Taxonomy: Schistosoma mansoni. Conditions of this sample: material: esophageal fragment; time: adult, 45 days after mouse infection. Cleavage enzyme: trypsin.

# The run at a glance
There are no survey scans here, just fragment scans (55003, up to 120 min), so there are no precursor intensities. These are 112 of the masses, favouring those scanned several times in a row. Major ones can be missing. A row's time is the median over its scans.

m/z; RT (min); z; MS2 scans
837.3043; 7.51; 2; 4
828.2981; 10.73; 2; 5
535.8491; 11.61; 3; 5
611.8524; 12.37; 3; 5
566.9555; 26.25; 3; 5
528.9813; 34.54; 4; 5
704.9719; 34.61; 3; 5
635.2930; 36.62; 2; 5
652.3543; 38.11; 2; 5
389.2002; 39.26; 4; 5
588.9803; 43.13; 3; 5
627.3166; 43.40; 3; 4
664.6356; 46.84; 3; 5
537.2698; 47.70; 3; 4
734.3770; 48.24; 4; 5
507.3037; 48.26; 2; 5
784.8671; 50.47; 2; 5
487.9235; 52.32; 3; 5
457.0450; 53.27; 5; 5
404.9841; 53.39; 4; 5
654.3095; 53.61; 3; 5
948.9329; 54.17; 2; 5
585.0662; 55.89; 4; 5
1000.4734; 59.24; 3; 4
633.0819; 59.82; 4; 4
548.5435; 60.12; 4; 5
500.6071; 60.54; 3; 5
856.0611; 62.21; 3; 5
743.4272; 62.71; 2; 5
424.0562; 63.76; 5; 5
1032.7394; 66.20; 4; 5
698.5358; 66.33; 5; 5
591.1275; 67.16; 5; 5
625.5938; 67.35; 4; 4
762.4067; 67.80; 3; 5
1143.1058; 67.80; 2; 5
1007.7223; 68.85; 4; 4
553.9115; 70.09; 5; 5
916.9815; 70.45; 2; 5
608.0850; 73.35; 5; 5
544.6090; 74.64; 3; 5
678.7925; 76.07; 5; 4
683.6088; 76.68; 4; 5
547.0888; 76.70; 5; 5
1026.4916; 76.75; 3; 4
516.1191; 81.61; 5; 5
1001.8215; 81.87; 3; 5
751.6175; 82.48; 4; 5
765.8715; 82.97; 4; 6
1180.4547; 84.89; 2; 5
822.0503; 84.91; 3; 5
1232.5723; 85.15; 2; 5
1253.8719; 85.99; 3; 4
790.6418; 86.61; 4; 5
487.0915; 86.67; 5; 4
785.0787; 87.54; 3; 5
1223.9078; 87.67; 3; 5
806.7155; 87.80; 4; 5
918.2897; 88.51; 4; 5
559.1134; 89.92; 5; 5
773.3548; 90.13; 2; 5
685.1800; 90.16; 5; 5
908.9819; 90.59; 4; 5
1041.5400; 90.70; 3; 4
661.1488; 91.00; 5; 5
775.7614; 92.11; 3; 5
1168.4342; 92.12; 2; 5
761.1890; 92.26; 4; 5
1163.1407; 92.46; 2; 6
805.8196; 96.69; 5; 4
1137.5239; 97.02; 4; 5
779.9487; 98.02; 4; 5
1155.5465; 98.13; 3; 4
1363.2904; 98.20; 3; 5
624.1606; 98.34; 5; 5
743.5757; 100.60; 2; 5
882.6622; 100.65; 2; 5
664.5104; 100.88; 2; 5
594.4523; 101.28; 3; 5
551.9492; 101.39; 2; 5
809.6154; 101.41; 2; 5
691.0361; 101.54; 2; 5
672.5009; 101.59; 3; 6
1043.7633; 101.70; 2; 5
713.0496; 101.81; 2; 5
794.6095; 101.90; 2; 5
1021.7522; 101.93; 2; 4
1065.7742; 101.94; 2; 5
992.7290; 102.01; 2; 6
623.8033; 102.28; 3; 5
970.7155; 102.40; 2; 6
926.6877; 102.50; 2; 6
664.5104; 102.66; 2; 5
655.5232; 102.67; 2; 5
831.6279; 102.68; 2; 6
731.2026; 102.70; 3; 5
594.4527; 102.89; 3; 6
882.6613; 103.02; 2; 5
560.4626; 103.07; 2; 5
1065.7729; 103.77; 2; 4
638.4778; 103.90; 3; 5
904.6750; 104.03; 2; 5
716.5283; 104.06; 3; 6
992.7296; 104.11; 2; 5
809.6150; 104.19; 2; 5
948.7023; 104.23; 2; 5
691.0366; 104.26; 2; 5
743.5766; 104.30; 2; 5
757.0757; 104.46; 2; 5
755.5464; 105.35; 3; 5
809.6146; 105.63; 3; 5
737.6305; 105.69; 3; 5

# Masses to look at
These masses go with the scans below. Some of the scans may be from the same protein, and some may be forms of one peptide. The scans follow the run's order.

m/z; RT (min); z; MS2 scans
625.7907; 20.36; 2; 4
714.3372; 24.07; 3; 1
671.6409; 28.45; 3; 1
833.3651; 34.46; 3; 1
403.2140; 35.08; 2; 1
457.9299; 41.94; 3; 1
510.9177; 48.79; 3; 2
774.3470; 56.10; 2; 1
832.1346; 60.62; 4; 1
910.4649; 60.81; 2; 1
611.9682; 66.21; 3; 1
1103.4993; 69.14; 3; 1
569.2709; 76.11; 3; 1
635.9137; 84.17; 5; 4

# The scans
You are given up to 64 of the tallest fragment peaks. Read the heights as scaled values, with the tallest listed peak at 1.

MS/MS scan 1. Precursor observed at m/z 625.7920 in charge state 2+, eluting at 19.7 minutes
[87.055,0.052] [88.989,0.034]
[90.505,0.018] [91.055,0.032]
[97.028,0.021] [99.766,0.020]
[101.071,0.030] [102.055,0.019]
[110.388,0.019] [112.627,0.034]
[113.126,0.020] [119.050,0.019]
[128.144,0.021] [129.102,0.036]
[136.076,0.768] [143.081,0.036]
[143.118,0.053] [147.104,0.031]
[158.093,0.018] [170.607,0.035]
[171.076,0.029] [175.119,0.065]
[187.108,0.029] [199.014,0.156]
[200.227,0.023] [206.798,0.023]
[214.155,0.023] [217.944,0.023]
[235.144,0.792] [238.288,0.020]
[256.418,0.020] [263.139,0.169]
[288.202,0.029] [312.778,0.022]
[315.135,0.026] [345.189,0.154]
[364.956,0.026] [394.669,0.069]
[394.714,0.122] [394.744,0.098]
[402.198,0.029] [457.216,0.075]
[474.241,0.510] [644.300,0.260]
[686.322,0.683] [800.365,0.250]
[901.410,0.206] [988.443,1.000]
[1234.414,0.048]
Fragment annotation: y1 at 175.119; y4 at 474.241; y6 at 686.322; y7 at 800.365; y8 at 901.410; y9 at 988.443; b2 at 263.139; y1-NH3 at 158.093; y4-NH3 at 457.216; b6-H2O at 644.300; a2 at 235.144; internal VS at 187.108; internal VSTN at 402.198; Imm-N at 87.055; Imm-Q at 101.071; Imm-Y at 136.076
Best hit: YVSTNPDQGNR (99%)

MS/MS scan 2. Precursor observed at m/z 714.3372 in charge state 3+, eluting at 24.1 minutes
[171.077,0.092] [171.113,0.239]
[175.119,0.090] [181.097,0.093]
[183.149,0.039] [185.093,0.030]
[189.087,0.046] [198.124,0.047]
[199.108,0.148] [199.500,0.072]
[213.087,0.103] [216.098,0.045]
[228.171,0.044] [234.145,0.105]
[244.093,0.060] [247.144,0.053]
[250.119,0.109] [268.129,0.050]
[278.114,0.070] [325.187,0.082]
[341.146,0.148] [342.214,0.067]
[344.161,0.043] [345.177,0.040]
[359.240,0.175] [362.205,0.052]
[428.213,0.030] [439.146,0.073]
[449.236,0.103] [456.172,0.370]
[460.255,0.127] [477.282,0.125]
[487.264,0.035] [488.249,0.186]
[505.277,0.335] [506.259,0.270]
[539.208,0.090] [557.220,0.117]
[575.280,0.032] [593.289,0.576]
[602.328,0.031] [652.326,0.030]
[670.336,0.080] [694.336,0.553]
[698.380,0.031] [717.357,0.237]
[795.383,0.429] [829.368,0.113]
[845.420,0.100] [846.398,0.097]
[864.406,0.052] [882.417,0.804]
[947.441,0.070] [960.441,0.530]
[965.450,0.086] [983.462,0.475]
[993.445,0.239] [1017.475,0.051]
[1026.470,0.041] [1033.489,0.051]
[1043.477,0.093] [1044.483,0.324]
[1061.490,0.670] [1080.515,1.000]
Fragment annotation: y2 at 234.145; y3 at 362.205; y4 at 449.236; y5 at 506.259; y6 at 593.289; y7 at 694.336; y8 at 795.383; y9 at 882.417; y10 at 983.462; y11 at 1080.515; b2 at 228.171; b3 at 342.214; b4 at 505.277; b5 at 602.328; b6 at 717.357; b7 at 845.420; b8 at 960.441; b9 at 1061.490; y3-NH3 at 345.177; y6-H2O at 575.280; y9-H2O at 864.406; y10-H2O at 965.450; b3-NH3 at 325.187; b4-H2O at 487.264; b4-NH3 at 488.249; b9-H2O at 1043.477; a4 at 477.282; a9 at 1033.489; internal TS-H2O at 171.077; internal TP-CO at 171.113; internal TP-H2O at 181.097; internal PD-CO at 185.093; internal TS at 189.087; internal TP at 199.108; internal PD at 213.087; internal SQ at 216.098; internal DQ at 244.093; internal NY-CO at 250.119; internal NY at 278.114; internal PDQ at 341.146; internal PDQD at 456.172; internal PDQDT at 557.220
Best hit: KVNYPDQDTPTSTTSGSQSK (99%)

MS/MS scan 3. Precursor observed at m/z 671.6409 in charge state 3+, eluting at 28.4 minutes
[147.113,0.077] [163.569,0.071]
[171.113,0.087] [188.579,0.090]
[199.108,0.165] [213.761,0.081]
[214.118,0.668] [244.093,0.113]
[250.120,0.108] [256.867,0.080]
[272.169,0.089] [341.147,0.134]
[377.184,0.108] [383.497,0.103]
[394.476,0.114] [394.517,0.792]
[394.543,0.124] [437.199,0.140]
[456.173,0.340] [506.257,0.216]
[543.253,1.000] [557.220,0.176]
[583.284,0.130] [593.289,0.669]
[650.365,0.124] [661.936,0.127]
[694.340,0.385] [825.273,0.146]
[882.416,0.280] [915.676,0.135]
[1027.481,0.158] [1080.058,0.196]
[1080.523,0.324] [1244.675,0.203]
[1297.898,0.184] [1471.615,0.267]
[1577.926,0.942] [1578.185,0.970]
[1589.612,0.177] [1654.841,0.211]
Against scan 2, the neutral mass is about 128.09 Da lighter. The peaks in common include scan 2's y5, y6, y7, y9 and y11. Shifted by that mass: that scan's b3 to 214.118 (b2 here), b4 to 377.184 (b3 here).
Fragment annotation: y1 at 147.113; y5 at 506.257; y6 at 593.289; y7 at 694.340; y9 at 882.416; y11 at 1080.523; b2 at 214.118; b3 at 377.184; internal PDQ at 341.147; internal PDQD at 456.173; internal PDQDT at 557.220
Best hit: VNYPDQDTPTSTTSGSQSK (90%)

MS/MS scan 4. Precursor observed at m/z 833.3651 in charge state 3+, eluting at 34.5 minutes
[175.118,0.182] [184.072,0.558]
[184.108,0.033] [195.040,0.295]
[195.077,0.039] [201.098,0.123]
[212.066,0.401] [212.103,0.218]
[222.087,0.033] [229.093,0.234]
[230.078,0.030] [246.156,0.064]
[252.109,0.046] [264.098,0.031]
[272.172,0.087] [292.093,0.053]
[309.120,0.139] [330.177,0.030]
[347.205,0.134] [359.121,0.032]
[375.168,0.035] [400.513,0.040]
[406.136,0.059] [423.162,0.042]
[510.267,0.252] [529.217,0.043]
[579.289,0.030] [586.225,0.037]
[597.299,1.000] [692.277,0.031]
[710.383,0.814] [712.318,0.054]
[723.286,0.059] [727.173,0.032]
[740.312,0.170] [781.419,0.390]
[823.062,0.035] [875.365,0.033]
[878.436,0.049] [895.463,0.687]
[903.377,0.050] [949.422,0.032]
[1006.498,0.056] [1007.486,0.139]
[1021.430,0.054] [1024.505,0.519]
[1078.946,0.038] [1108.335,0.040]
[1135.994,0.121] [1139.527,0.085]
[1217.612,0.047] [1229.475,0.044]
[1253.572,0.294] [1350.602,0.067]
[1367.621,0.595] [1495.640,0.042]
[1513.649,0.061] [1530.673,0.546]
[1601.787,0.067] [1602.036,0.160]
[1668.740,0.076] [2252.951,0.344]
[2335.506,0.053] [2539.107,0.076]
Fragment annotation: y1 at 175.118; y2 at 246.156; y3 at 347.205; y4 at 510.267; y5 at 597.299; y6 at 710.383; y7 at 781.419; y8 at 895.463; y9 at 1024.505; y10 at 1139.527; y11 at 1253.572; y12 at 1367.621; y13 at 1530.673; b2 at 229.093; b19 at 2252.951; y3-NH3 at 330.177; y5-H2O at 579.289; y8-NH3 at 878.436; y9-H2O at 1006.498; y9-NH3 at 1007.486; y12-NH3 at 1350.602; y13-NH3 at 1513.649; y17-NH3++ at 1021.430; b2-NH3 at 212.066; b3-NH3 at 309.120; b4-NH3 at 423.162; b5-NH3 at 586.225; a2 at 201.098; internal NP-CO at 184.108; internal NP at 212.103; internal ND at 230.078; internal NH at 252.109; internal NDE at 359.121; internal PNY at 375.168; internal YNNH at 529.217; internal PNYNNH at 740.312
Best hit: NNPNYNNHYNNDENALSYTAR (99%)

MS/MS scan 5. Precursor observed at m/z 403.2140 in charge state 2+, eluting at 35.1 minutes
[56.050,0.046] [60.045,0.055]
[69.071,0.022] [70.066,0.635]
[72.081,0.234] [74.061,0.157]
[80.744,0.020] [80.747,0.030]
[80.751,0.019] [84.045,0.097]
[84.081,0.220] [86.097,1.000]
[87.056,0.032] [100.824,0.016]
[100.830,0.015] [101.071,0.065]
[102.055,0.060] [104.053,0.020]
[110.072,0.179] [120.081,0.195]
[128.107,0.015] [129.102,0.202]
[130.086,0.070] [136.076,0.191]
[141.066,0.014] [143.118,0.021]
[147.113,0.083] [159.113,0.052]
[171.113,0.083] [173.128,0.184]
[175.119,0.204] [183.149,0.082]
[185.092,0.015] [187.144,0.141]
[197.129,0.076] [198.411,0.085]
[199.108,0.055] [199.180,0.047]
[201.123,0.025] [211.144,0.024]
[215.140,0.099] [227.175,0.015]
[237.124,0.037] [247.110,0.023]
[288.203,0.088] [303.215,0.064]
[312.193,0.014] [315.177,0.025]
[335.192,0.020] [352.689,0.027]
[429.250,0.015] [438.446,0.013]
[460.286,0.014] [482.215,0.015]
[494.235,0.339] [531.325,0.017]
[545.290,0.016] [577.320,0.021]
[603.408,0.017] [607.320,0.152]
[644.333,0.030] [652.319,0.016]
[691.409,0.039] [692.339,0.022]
Fragment annotation: y1 at 175.119; y4 at 494.235; y5 at 607.320; y6++ at 352.689; b2 at 199.108; b3 at 312.193; a1 at 74.061; a2 at 171.113; internal PL-CO at 183.149; internal PL at 211.144; Imm-P at 70.066; Imm-L/I at 86.097; Imm-F at 120.081
Best hit: TPLGFDR (80%)

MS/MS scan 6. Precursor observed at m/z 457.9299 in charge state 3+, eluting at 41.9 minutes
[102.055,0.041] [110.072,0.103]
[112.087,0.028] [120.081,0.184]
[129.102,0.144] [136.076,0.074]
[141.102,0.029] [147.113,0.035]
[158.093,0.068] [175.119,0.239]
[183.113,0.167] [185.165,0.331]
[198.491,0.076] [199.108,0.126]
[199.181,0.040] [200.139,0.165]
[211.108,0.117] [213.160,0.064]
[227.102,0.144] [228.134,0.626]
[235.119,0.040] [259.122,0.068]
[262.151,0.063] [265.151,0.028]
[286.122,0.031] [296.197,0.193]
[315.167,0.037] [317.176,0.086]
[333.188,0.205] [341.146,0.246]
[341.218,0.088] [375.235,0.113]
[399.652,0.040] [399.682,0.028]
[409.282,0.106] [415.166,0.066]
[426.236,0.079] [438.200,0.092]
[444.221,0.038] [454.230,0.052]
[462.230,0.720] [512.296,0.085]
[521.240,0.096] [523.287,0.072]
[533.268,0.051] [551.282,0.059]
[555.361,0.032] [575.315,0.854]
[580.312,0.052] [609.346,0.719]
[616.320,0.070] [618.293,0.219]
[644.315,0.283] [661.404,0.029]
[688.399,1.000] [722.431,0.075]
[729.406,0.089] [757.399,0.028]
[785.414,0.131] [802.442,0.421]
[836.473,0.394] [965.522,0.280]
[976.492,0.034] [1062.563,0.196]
Fragment annotation: y1 at 175.119; y2 at 262.151; y3 at 375.235; y4 at 512.296; y5 at 609.346; y6 at 722.431; y7 at 836.473; y8 at 965.522; y9 at 1062.563; y10++ at 580.312; b2 at 213.160; y1-NH3 at 158.093; a2 at 185.165; internal PEN at 341.146; internal PPEN at 438.200; internal PENL at 454.230; internal PPENL at 551.282; Imm-E at 102.055; Imm-H at 110.072; Imm-R-NH3 at 112.087
Best hit: VLPPENLPHLSR (99%)
Probable second peptide in the scan: RATEWLPGMEGK, charge 3, m/z 458.90; its peaks: y1 at 147.113; y5 at 521.240; y6 at 618.293; b5 at 644.315; b6 at 757.399

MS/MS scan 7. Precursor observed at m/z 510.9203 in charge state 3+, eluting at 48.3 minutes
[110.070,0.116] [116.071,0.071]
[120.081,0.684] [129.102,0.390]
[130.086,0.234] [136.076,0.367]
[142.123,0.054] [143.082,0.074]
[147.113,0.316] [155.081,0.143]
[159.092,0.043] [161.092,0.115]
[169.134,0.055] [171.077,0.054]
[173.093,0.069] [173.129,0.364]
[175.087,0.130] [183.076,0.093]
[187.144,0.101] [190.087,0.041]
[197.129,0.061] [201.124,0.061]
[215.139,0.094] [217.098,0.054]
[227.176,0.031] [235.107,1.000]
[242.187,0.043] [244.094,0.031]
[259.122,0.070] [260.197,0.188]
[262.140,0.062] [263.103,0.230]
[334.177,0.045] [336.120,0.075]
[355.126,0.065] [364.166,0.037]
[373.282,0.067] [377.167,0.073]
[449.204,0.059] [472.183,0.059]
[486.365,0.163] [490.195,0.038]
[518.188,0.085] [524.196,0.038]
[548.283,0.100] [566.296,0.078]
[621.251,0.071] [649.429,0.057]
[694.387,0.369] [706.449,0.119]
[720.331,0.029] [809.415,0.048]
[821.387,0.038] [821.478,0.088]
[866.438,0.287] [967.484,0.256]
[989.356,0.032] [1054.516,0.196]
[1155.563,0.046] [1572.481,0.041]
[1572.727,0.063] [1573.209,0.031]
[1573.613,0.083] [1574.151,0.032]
Fragment annotation: y1 at 147.113; y2 at 262.140; y5 at 694.387; y6 at 809.415; y7 at 866.438; y8 at 967.484; y9 at 1054.516; y10 at 1155.563; b2 at 263.103; y1-H2O at 129.102; y1-NH3 at 130.086; a2 at 235.107; internal LT-CO at 187.144; internal LT-H2O at 197.129; internal LT at 215.139; internal GDY at 336.120; internal DYRI at 548.283; Imm-F at 120.081; Imm-Y at 136.076
Best hit: DFLTSTGDYRIDK (99%)

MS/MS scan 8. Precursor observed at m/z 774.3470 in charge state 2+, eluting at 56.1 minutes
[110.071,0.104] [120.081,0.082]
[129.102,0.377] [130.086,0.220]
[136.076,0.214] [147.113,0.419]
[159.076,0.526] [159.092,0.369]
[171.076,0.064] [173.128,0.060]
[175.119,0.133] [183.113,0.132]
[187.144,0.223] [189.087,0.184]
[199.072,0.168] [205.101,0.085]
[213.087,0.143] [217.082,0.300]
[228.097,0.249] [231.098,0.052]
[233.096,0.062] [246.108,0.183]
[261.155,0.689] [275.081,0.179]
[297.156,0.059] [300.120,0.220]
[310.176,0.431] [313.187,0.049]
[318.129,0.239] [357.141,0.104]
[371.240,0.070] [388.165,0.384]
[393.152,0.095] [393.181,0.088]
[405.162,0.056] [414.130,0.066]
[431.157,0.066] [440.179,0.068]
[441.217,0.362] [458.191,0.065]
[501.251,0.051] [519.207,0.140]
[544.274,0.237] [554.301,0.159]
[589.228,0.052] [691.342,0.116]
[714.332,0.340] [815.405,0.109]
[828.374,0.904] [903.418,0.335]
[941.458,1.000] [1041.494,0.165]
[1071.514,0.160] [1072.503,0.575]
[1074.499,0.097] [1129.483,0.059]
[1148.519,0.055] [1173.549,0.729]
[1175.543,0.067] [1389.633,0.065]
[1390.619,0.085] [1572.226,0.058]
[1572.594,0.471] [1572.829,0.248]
Fragment annotation: y1 at 147.113; y2 at 310.176; y3 at 441.217; y4 at 554.301; y5 at 714.332; y6 at 828.374; y7 at 941.458; y8 at 1072.503; y9 at 1173.549; y11 at 1389.633; b2 at 159.076; b3 at 246.108; y1-H2O at 129.102; y1-NH3 at 130.086; b3-H2O at 228.097; b4-H2O at 357.141; b5-H2O at 458.191; b6-H2O at 589.228; internal SE-CO at 189.087; internal SE-H2O at 199.072; internal TM-CO at 205.101; internal ET-H2O at 213.087; internal SE at 217.082; internal ET at 231.098; internal TM at 233.096; internal NC[+57.0215] at 275.081; internal SET-H2O at 300.120; internal SET at 318.129; internal LNC[+57.0215] at 388.165; internal C[+57.0215]LM at 405.162; internal LNC[+57.0215]L at 501.251; internal MLNC[+57.0215] at 519.207; Imm-Y at 136.076
Best hit: SASETMLNC[+57.0215]LMYK (99%)

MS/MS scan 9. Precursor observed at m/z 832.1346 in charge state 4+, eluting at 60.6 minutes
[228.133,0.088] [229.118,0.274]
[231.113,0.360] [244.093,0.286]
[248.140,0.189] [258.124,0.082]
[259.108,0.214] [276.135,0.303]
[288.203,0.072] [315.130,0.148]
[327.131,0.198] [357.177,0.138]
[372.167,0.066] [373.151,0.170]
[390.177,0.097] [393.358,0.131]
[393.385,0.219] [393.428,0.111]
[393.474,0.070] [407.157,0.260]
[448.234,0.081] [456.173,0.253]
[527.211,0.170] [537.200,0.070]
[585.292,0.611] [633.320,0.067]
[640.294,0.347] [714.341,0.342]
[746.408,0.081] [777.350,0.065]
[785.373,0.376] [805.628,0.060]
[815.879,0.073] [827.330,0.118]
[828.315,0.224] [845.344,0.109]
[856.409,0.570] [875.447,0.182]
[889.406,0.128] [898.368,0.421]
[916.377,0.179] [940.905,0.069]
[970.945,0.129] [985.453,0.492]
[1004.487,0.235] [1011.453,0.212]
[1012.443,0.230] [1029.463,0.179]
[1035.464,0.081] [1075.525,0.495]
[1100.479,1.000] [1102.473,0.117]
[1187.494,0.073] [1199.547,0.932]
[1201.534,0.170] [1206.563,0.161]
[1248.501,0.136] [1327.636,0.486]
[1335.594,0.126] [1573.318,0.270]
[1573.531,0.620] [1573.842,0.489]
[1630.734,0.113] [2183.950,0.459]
Fragment annotation: y2 at 288.203; y3 at 448.234; y4 at 585.292; y5 at 714.341; y6 at 785.373; y7 at 856.409; y8 at 985.453; y9 at 1100.479; y10 at 1199.547; y11 at 1327.636; y14++ at 815.879; y15++ at 889.406; y16++ at 970.945; y17++ at 1035.464; y18 at 2183.950; b2 at 276.135; b3 at 390.177; b7 at 845.344; b8 at 916.377; b9 at 1029.463; b2-H2O at 258.124; b2-NH3 at 259.108; b3-H2O at 372.167; b3-NH3 at 373.151; b7-H2O at 827.330; b7-NH3 at 828.315; b8-H2O at 898.368; b9-H2O at 1011.453; b9-NH3 at 1012.443; a2 at 248.140; internal IN at 228.133; internal NE at 244.093; internal NEA at 315.130; internal NPD at 327.131; internal INE at 357.177; internal NEY at 407.157; internal PDNE at 456.173; internal EYFS at 527.211; internal PDNEAL at 640.294
Best hit: QFNPDNEALINEYFSSEKVDEAAEHC[+57.0215]LR (99%)

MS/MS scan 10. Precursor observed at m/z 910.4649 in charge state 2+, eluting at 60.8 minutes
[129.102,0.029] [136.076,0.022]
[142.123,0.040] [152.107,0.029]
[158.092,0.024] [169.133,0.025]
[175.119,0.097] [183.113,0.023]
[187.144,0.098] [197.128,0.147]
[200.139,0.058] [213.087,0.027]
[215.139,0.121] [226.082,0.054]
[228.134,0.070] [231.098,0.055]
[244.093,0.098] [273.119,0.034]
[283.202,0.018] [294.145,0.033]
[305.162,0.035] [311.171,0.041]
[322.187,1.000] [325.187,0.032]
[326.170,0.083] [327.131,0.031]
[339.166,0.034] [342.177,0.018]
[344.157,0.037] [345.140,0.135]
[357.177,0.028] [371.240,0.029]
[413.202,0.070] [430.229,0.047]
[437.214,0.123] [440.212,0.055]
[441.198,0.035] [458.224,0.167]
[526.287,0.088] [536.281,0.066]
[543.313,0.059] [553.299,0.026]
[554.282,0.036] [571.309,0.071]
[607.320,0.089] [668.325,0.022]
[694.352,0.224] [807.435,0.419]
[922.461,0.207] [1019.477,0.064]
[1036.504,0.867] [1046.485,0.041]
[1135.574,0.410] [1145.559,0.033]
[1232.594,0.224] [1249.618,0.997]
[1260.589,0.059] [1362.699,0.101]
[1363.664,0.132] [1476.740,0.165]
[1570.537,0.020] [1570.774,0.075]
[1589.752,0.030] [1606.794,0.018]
Fragment annotation: y1 at 175.119; y2 at 322.187; y3 at 437.214; y4 at 536.281; y5 at 607.320; y6 at 694.352; y7 at 807.435; y8 at 922.461; y9 at 1036.504; y10 at 1135.574; y11 at 1249.618; y12 at 1362.699; y13 at 1476.740; b2 at 215.139; b4 at 458.224; b5 at 571.309; y1-NH3 at 158.092; y2-NH3 at 305.162; y9-NH3 at 1019.477; y11-NH3 at 1232.594; b2-H2O at 197.128; b3-H2O at 326.170; b4-H2O at 440.212; b4-NH3 at 441.198; b5-H2O at 553.299; b5-NH3 at 554.282; b6-NH3 at 668.325; a2 at 187.144; a4 at 430.229; a5 at 543.313; internal NI-CO at 200.139; internal TE-H2O at 213.087; internal EN-H2O at 226.082; internal NI at 228.134; internal TE at 231.098; internal EN at 244.093; internal TEN-H2O at 327.131; internal ENI-H2O at 339.166; internal NIN at 342.177; internal TEN at 345.140; internal ENI at 357.177
Best hit: LTENINVNDLSAVDFR (99%)

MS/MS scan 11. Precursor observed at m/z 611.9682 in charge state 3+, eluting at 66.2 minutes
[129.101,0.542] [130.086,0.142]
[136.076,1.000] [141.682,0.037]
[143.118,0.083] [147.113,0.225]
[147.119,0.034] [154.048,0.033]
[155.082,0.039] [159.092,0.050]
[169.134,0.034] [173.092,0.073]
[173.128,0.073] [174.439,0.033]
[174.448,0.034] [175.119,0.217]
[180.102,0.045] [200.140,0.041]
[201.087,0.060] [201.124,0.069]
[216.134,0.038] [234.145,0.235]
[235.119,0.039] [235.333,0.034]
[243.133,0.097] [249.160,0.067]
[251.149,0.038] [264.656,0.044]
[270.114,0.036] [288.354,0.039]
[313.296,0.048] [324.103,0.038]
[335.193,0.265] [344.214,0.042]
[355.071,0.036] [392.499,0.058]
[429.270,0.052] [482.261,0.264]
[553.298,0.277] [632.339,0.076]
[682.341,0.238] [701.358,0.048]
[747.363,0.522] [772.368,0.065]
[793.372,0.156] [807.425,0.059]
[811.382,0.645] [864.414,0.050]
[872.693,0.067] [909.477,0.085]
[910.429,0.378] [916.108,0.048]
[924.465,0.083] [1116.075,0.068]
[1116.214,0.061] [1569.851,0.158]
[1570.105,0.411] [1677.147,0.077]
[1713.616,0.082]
Fragment annotation: y1 at 147.113; y2 at 234.145; y3 at 335.193; y4 at 482.261; y5 at 553.298; y6 at 682.341; y7 at 811.382; y8 at 924.465; b5 at 632.339; b6 at 747.363; b7 at 910.429; y1-H2O at 129.101; y1-NH3 at 130.086; y2-H2O at 216.134; y3-H2O++ at 159.092; y7-H2O at 793.372; internal EA-CO at 173.092; internal EA at 201.087; internal EL at 243.133; Imm-Y at 136.076
Best hit: KNFELDYLEEAFTSK (99%)

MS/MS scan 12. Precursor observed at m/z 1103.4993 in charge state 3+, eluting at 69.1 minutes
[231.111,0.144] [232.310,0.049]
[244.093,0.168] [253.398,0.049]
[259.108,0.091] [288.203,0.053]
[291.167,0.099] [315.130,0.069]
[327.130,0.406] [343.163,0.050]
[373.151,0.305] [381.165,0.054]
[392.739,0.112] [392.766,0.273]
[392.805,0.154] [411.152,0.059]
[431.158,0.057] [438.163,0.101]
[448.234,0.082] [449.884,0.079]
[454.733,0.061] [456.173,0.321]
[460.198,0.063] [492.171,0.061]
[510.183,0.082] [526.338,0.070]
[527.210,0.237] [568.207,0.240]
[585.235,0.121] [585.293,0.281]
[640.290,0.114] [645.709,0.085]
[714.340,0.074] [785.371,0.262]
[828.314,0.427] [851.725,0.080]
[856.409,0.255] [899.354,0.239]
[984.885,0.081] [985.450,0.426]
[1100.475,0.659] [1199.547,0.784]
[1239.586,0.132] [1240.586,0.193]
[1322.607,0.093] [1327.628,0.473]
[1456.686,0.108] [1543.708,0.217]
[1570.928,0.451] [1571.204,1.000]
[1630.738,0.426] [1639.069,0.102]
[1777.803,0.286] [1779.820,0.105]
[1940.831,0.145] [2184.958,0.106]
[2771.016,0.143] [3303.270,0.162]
Relative to scan 9, the neutral mass is about 17.03 Da lighter. Shared peaks include that scan's y4, y5, y6, y7, y8, y9, y10 and y11. Shifted by that mass: that scan's b2 to 259.108, b3 to 373.151, b7 to 828.314, b8 to 899.354.
Fragment annotation: y2 at 288.203; y3 at 448.234; y4 at 585.293; y5 at 714.340; y6 at 785.371; y7 at 856.409; y8 at 985.450; y9 at 1100.475; y10 at 1199.547; y11 at 1327.628; y12 at 1456.686; y13 at 1543.708; y14 at 1630.738; y15 at 1777.803; b2 at 259.108; b3 at 373.151; b5 at 585.235; b7 at 828.314; b8 at 899.354; b5-NH3 at 568.207; a2 at 231.111; internal NE at 244.093; internal NEA at 315.130; internal NPD at 327.130; internal PDNE at 456.173; internal EYFS at 527.210; internal PDNEAL at 640.290
Best hit: [-17.0265]-QFNPDNEALINEYFSSEKVDEAAEHC[+57.0215]LR (99%)

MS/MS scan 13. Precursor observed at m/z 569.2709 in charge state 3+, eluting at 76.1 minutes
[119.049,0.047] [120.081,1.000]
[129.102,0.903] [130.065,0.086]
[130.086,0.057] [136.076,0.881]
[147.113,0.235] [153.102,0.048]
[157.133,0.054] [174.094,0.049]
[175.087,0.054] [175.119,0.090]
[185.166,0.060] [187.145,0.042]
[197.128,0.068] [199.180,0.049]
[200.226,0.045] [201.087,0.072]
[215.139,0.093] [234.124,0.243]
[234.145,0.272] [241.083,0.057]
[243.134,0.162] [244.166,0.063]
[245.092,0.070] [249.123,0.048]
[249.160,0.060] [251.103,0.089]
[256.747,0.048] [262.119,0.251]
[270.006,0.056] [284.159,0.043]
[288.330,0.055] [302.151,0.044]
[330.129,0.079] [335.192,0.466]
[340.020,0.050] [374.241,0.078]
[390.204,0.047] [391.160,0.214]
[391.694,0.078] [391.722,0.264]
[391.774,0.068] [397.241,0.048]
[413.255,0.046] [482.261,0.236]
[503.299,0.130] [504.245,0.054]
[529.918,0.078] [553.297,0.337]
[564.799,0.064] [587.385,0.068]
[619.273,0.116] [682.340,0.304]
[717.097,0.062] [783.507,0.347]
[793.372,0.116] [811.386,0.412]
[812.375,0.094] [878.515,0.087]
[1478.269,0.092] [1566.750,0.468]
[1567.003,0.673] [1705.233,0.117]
Compared with scan 11, this peptide measures about 128.09 Da lighter. Recurring here: scan 11's y1, y2, y3, y4, y5, y6 and y7. Moved by the same mass: scan 11's b5 to 504.245 (b4 here), b6 to 619.273 (b5 here).
Fragment annotation: y1 at 147.113; y2 at 234.145; y3 at 335.192; y4 at 482.261; y5 at 553.297; y6 at 682.340; y7 at 811.386; b2 at 262.119; b3 at 391.160; b4 at 504.245; b5 at 619.273; y1-H2O at 129.102; y1-NH3 at 130.086; y7-H2O at 793.372; b2-NH3 at 245.092; a2 at 234.124; internal EA at 201.087; internal EL-CO at 215.139; internal EL at 243.134; internal FT at 249.123; internal EEA at 330.129; internal FEL at 390.204; Imm-F at 120.081; Imm-Y at 136.076
Best hit: NFELDYLEEAFTSK (99%)

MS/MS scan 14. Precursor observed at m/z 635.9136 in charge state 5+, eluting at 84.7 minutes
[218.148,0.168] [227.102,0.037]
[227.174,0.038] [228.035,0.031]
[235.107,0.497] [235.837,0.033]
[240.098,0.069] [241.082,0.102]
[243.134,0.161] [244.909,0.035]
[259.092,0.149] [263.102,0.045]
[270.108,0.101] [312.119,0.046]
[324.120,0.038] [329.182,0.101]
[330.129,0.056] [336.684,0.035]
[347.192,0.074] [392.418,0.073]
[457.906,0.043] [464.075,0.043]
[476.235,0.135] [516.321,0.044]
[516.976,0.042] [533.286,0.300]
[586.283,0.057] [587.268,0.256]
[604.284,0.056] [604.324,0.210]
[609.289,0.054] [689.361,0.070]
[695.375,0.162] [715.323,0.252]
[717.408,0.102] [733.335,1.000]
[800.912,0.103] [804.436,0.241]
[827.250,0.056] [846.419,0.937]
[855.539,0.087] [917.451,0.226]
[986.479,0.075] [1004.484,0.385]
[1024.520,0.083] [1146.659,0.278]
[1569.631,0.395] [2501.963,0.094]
Fragment annotation: none made
Best hit: not identified

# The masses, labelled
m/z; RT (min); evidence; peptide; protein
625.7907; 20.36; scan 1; YVSTNPDQGNR; Doublecortin domain-containing protein (A0A3Q0KS32)
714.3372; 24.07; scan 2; KVNYPDQDTPTSTTSGSQSK; dolichyl-diphosphooligosaccharide--protein glycotransferase (G4LZ93)
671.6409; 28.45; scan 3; VNYPDQDTPTSTTSGSQSK; dolichyl-diphosphooligosaccharide--protein glycotransferase (G4LZ93)
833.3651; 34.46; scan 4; NNPNYNNHYNNDENALSYTAR; Uncharacterized protein (A0A5K4F889)
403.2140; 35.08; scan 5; TPLGFDR (uncertain); dolichyl-diphosphooligosaccharide--protein glycotransferase (G4LZ93), if the peptide is right
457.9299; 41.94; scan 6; VLPPENLPHLSR; dolichyl-diphosphooligosaccharide--protein glycotransferase (G4LZ93)
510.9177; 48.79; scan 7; DFLTSTGDYRIDK; dolichyl-diphosphooligosaccharide--protein glycotransferase (G4LZ93)
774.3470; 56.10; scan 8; SASETMLNC[+57.0215]LMYK; dolichyl-diphosphooligosaccharide--protein glycotransferase (G4LZ93)
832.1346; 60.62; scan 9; QFNPDNEALINEYFSSEKVDEAAEHC[+57.0215]LR; Uncharacterized protein (A0A5K4F889)
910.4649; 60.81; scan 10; LTENINVNDLSAVDFR; Doublecortin domain-containing protein (A0A3Q0KS32)
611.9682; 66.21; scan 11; KNFELDYLEEAFTSK; dolichyl-diphosphooligosaccharide--protein glycotransferase (G4LZ93)
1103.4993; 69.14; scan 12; [-17.0265]-QFNPDNEALINEYFSSEKVDEAAEHC[+57.0215]LR; Uncharacterized protein (A0A5K4F889)
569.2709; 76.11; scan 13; NFELDYLEEAFTSK; dolichyl-diphosphooligosaccharide--protein glycotransferase (G4LZ93)
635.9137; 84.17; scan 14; unknown; -

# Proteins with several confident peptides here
- Scans 1 and 10: 2 peptides of Doublecortin domain-containing protein (A0A3Q0KS32). These scans cover residues 323-349 of its 409 residues.
- Scans 2, 3, 6, 7, 8, 11 and 13: 7 peptides of dolichyl-diphosphooligosaccharide--protein glycotransferase (G4LZ93). These scans cover residues 469-488, 658-683, 713-727 and 736-747 of its 772 residues. Scan 5 may belong here too.
- Scans 4, 9 and 12: 2 peptides of Uncharacterized protein (A0A5K4F889). These scans cover residues 11-38 and 49-69 of its 107 residues.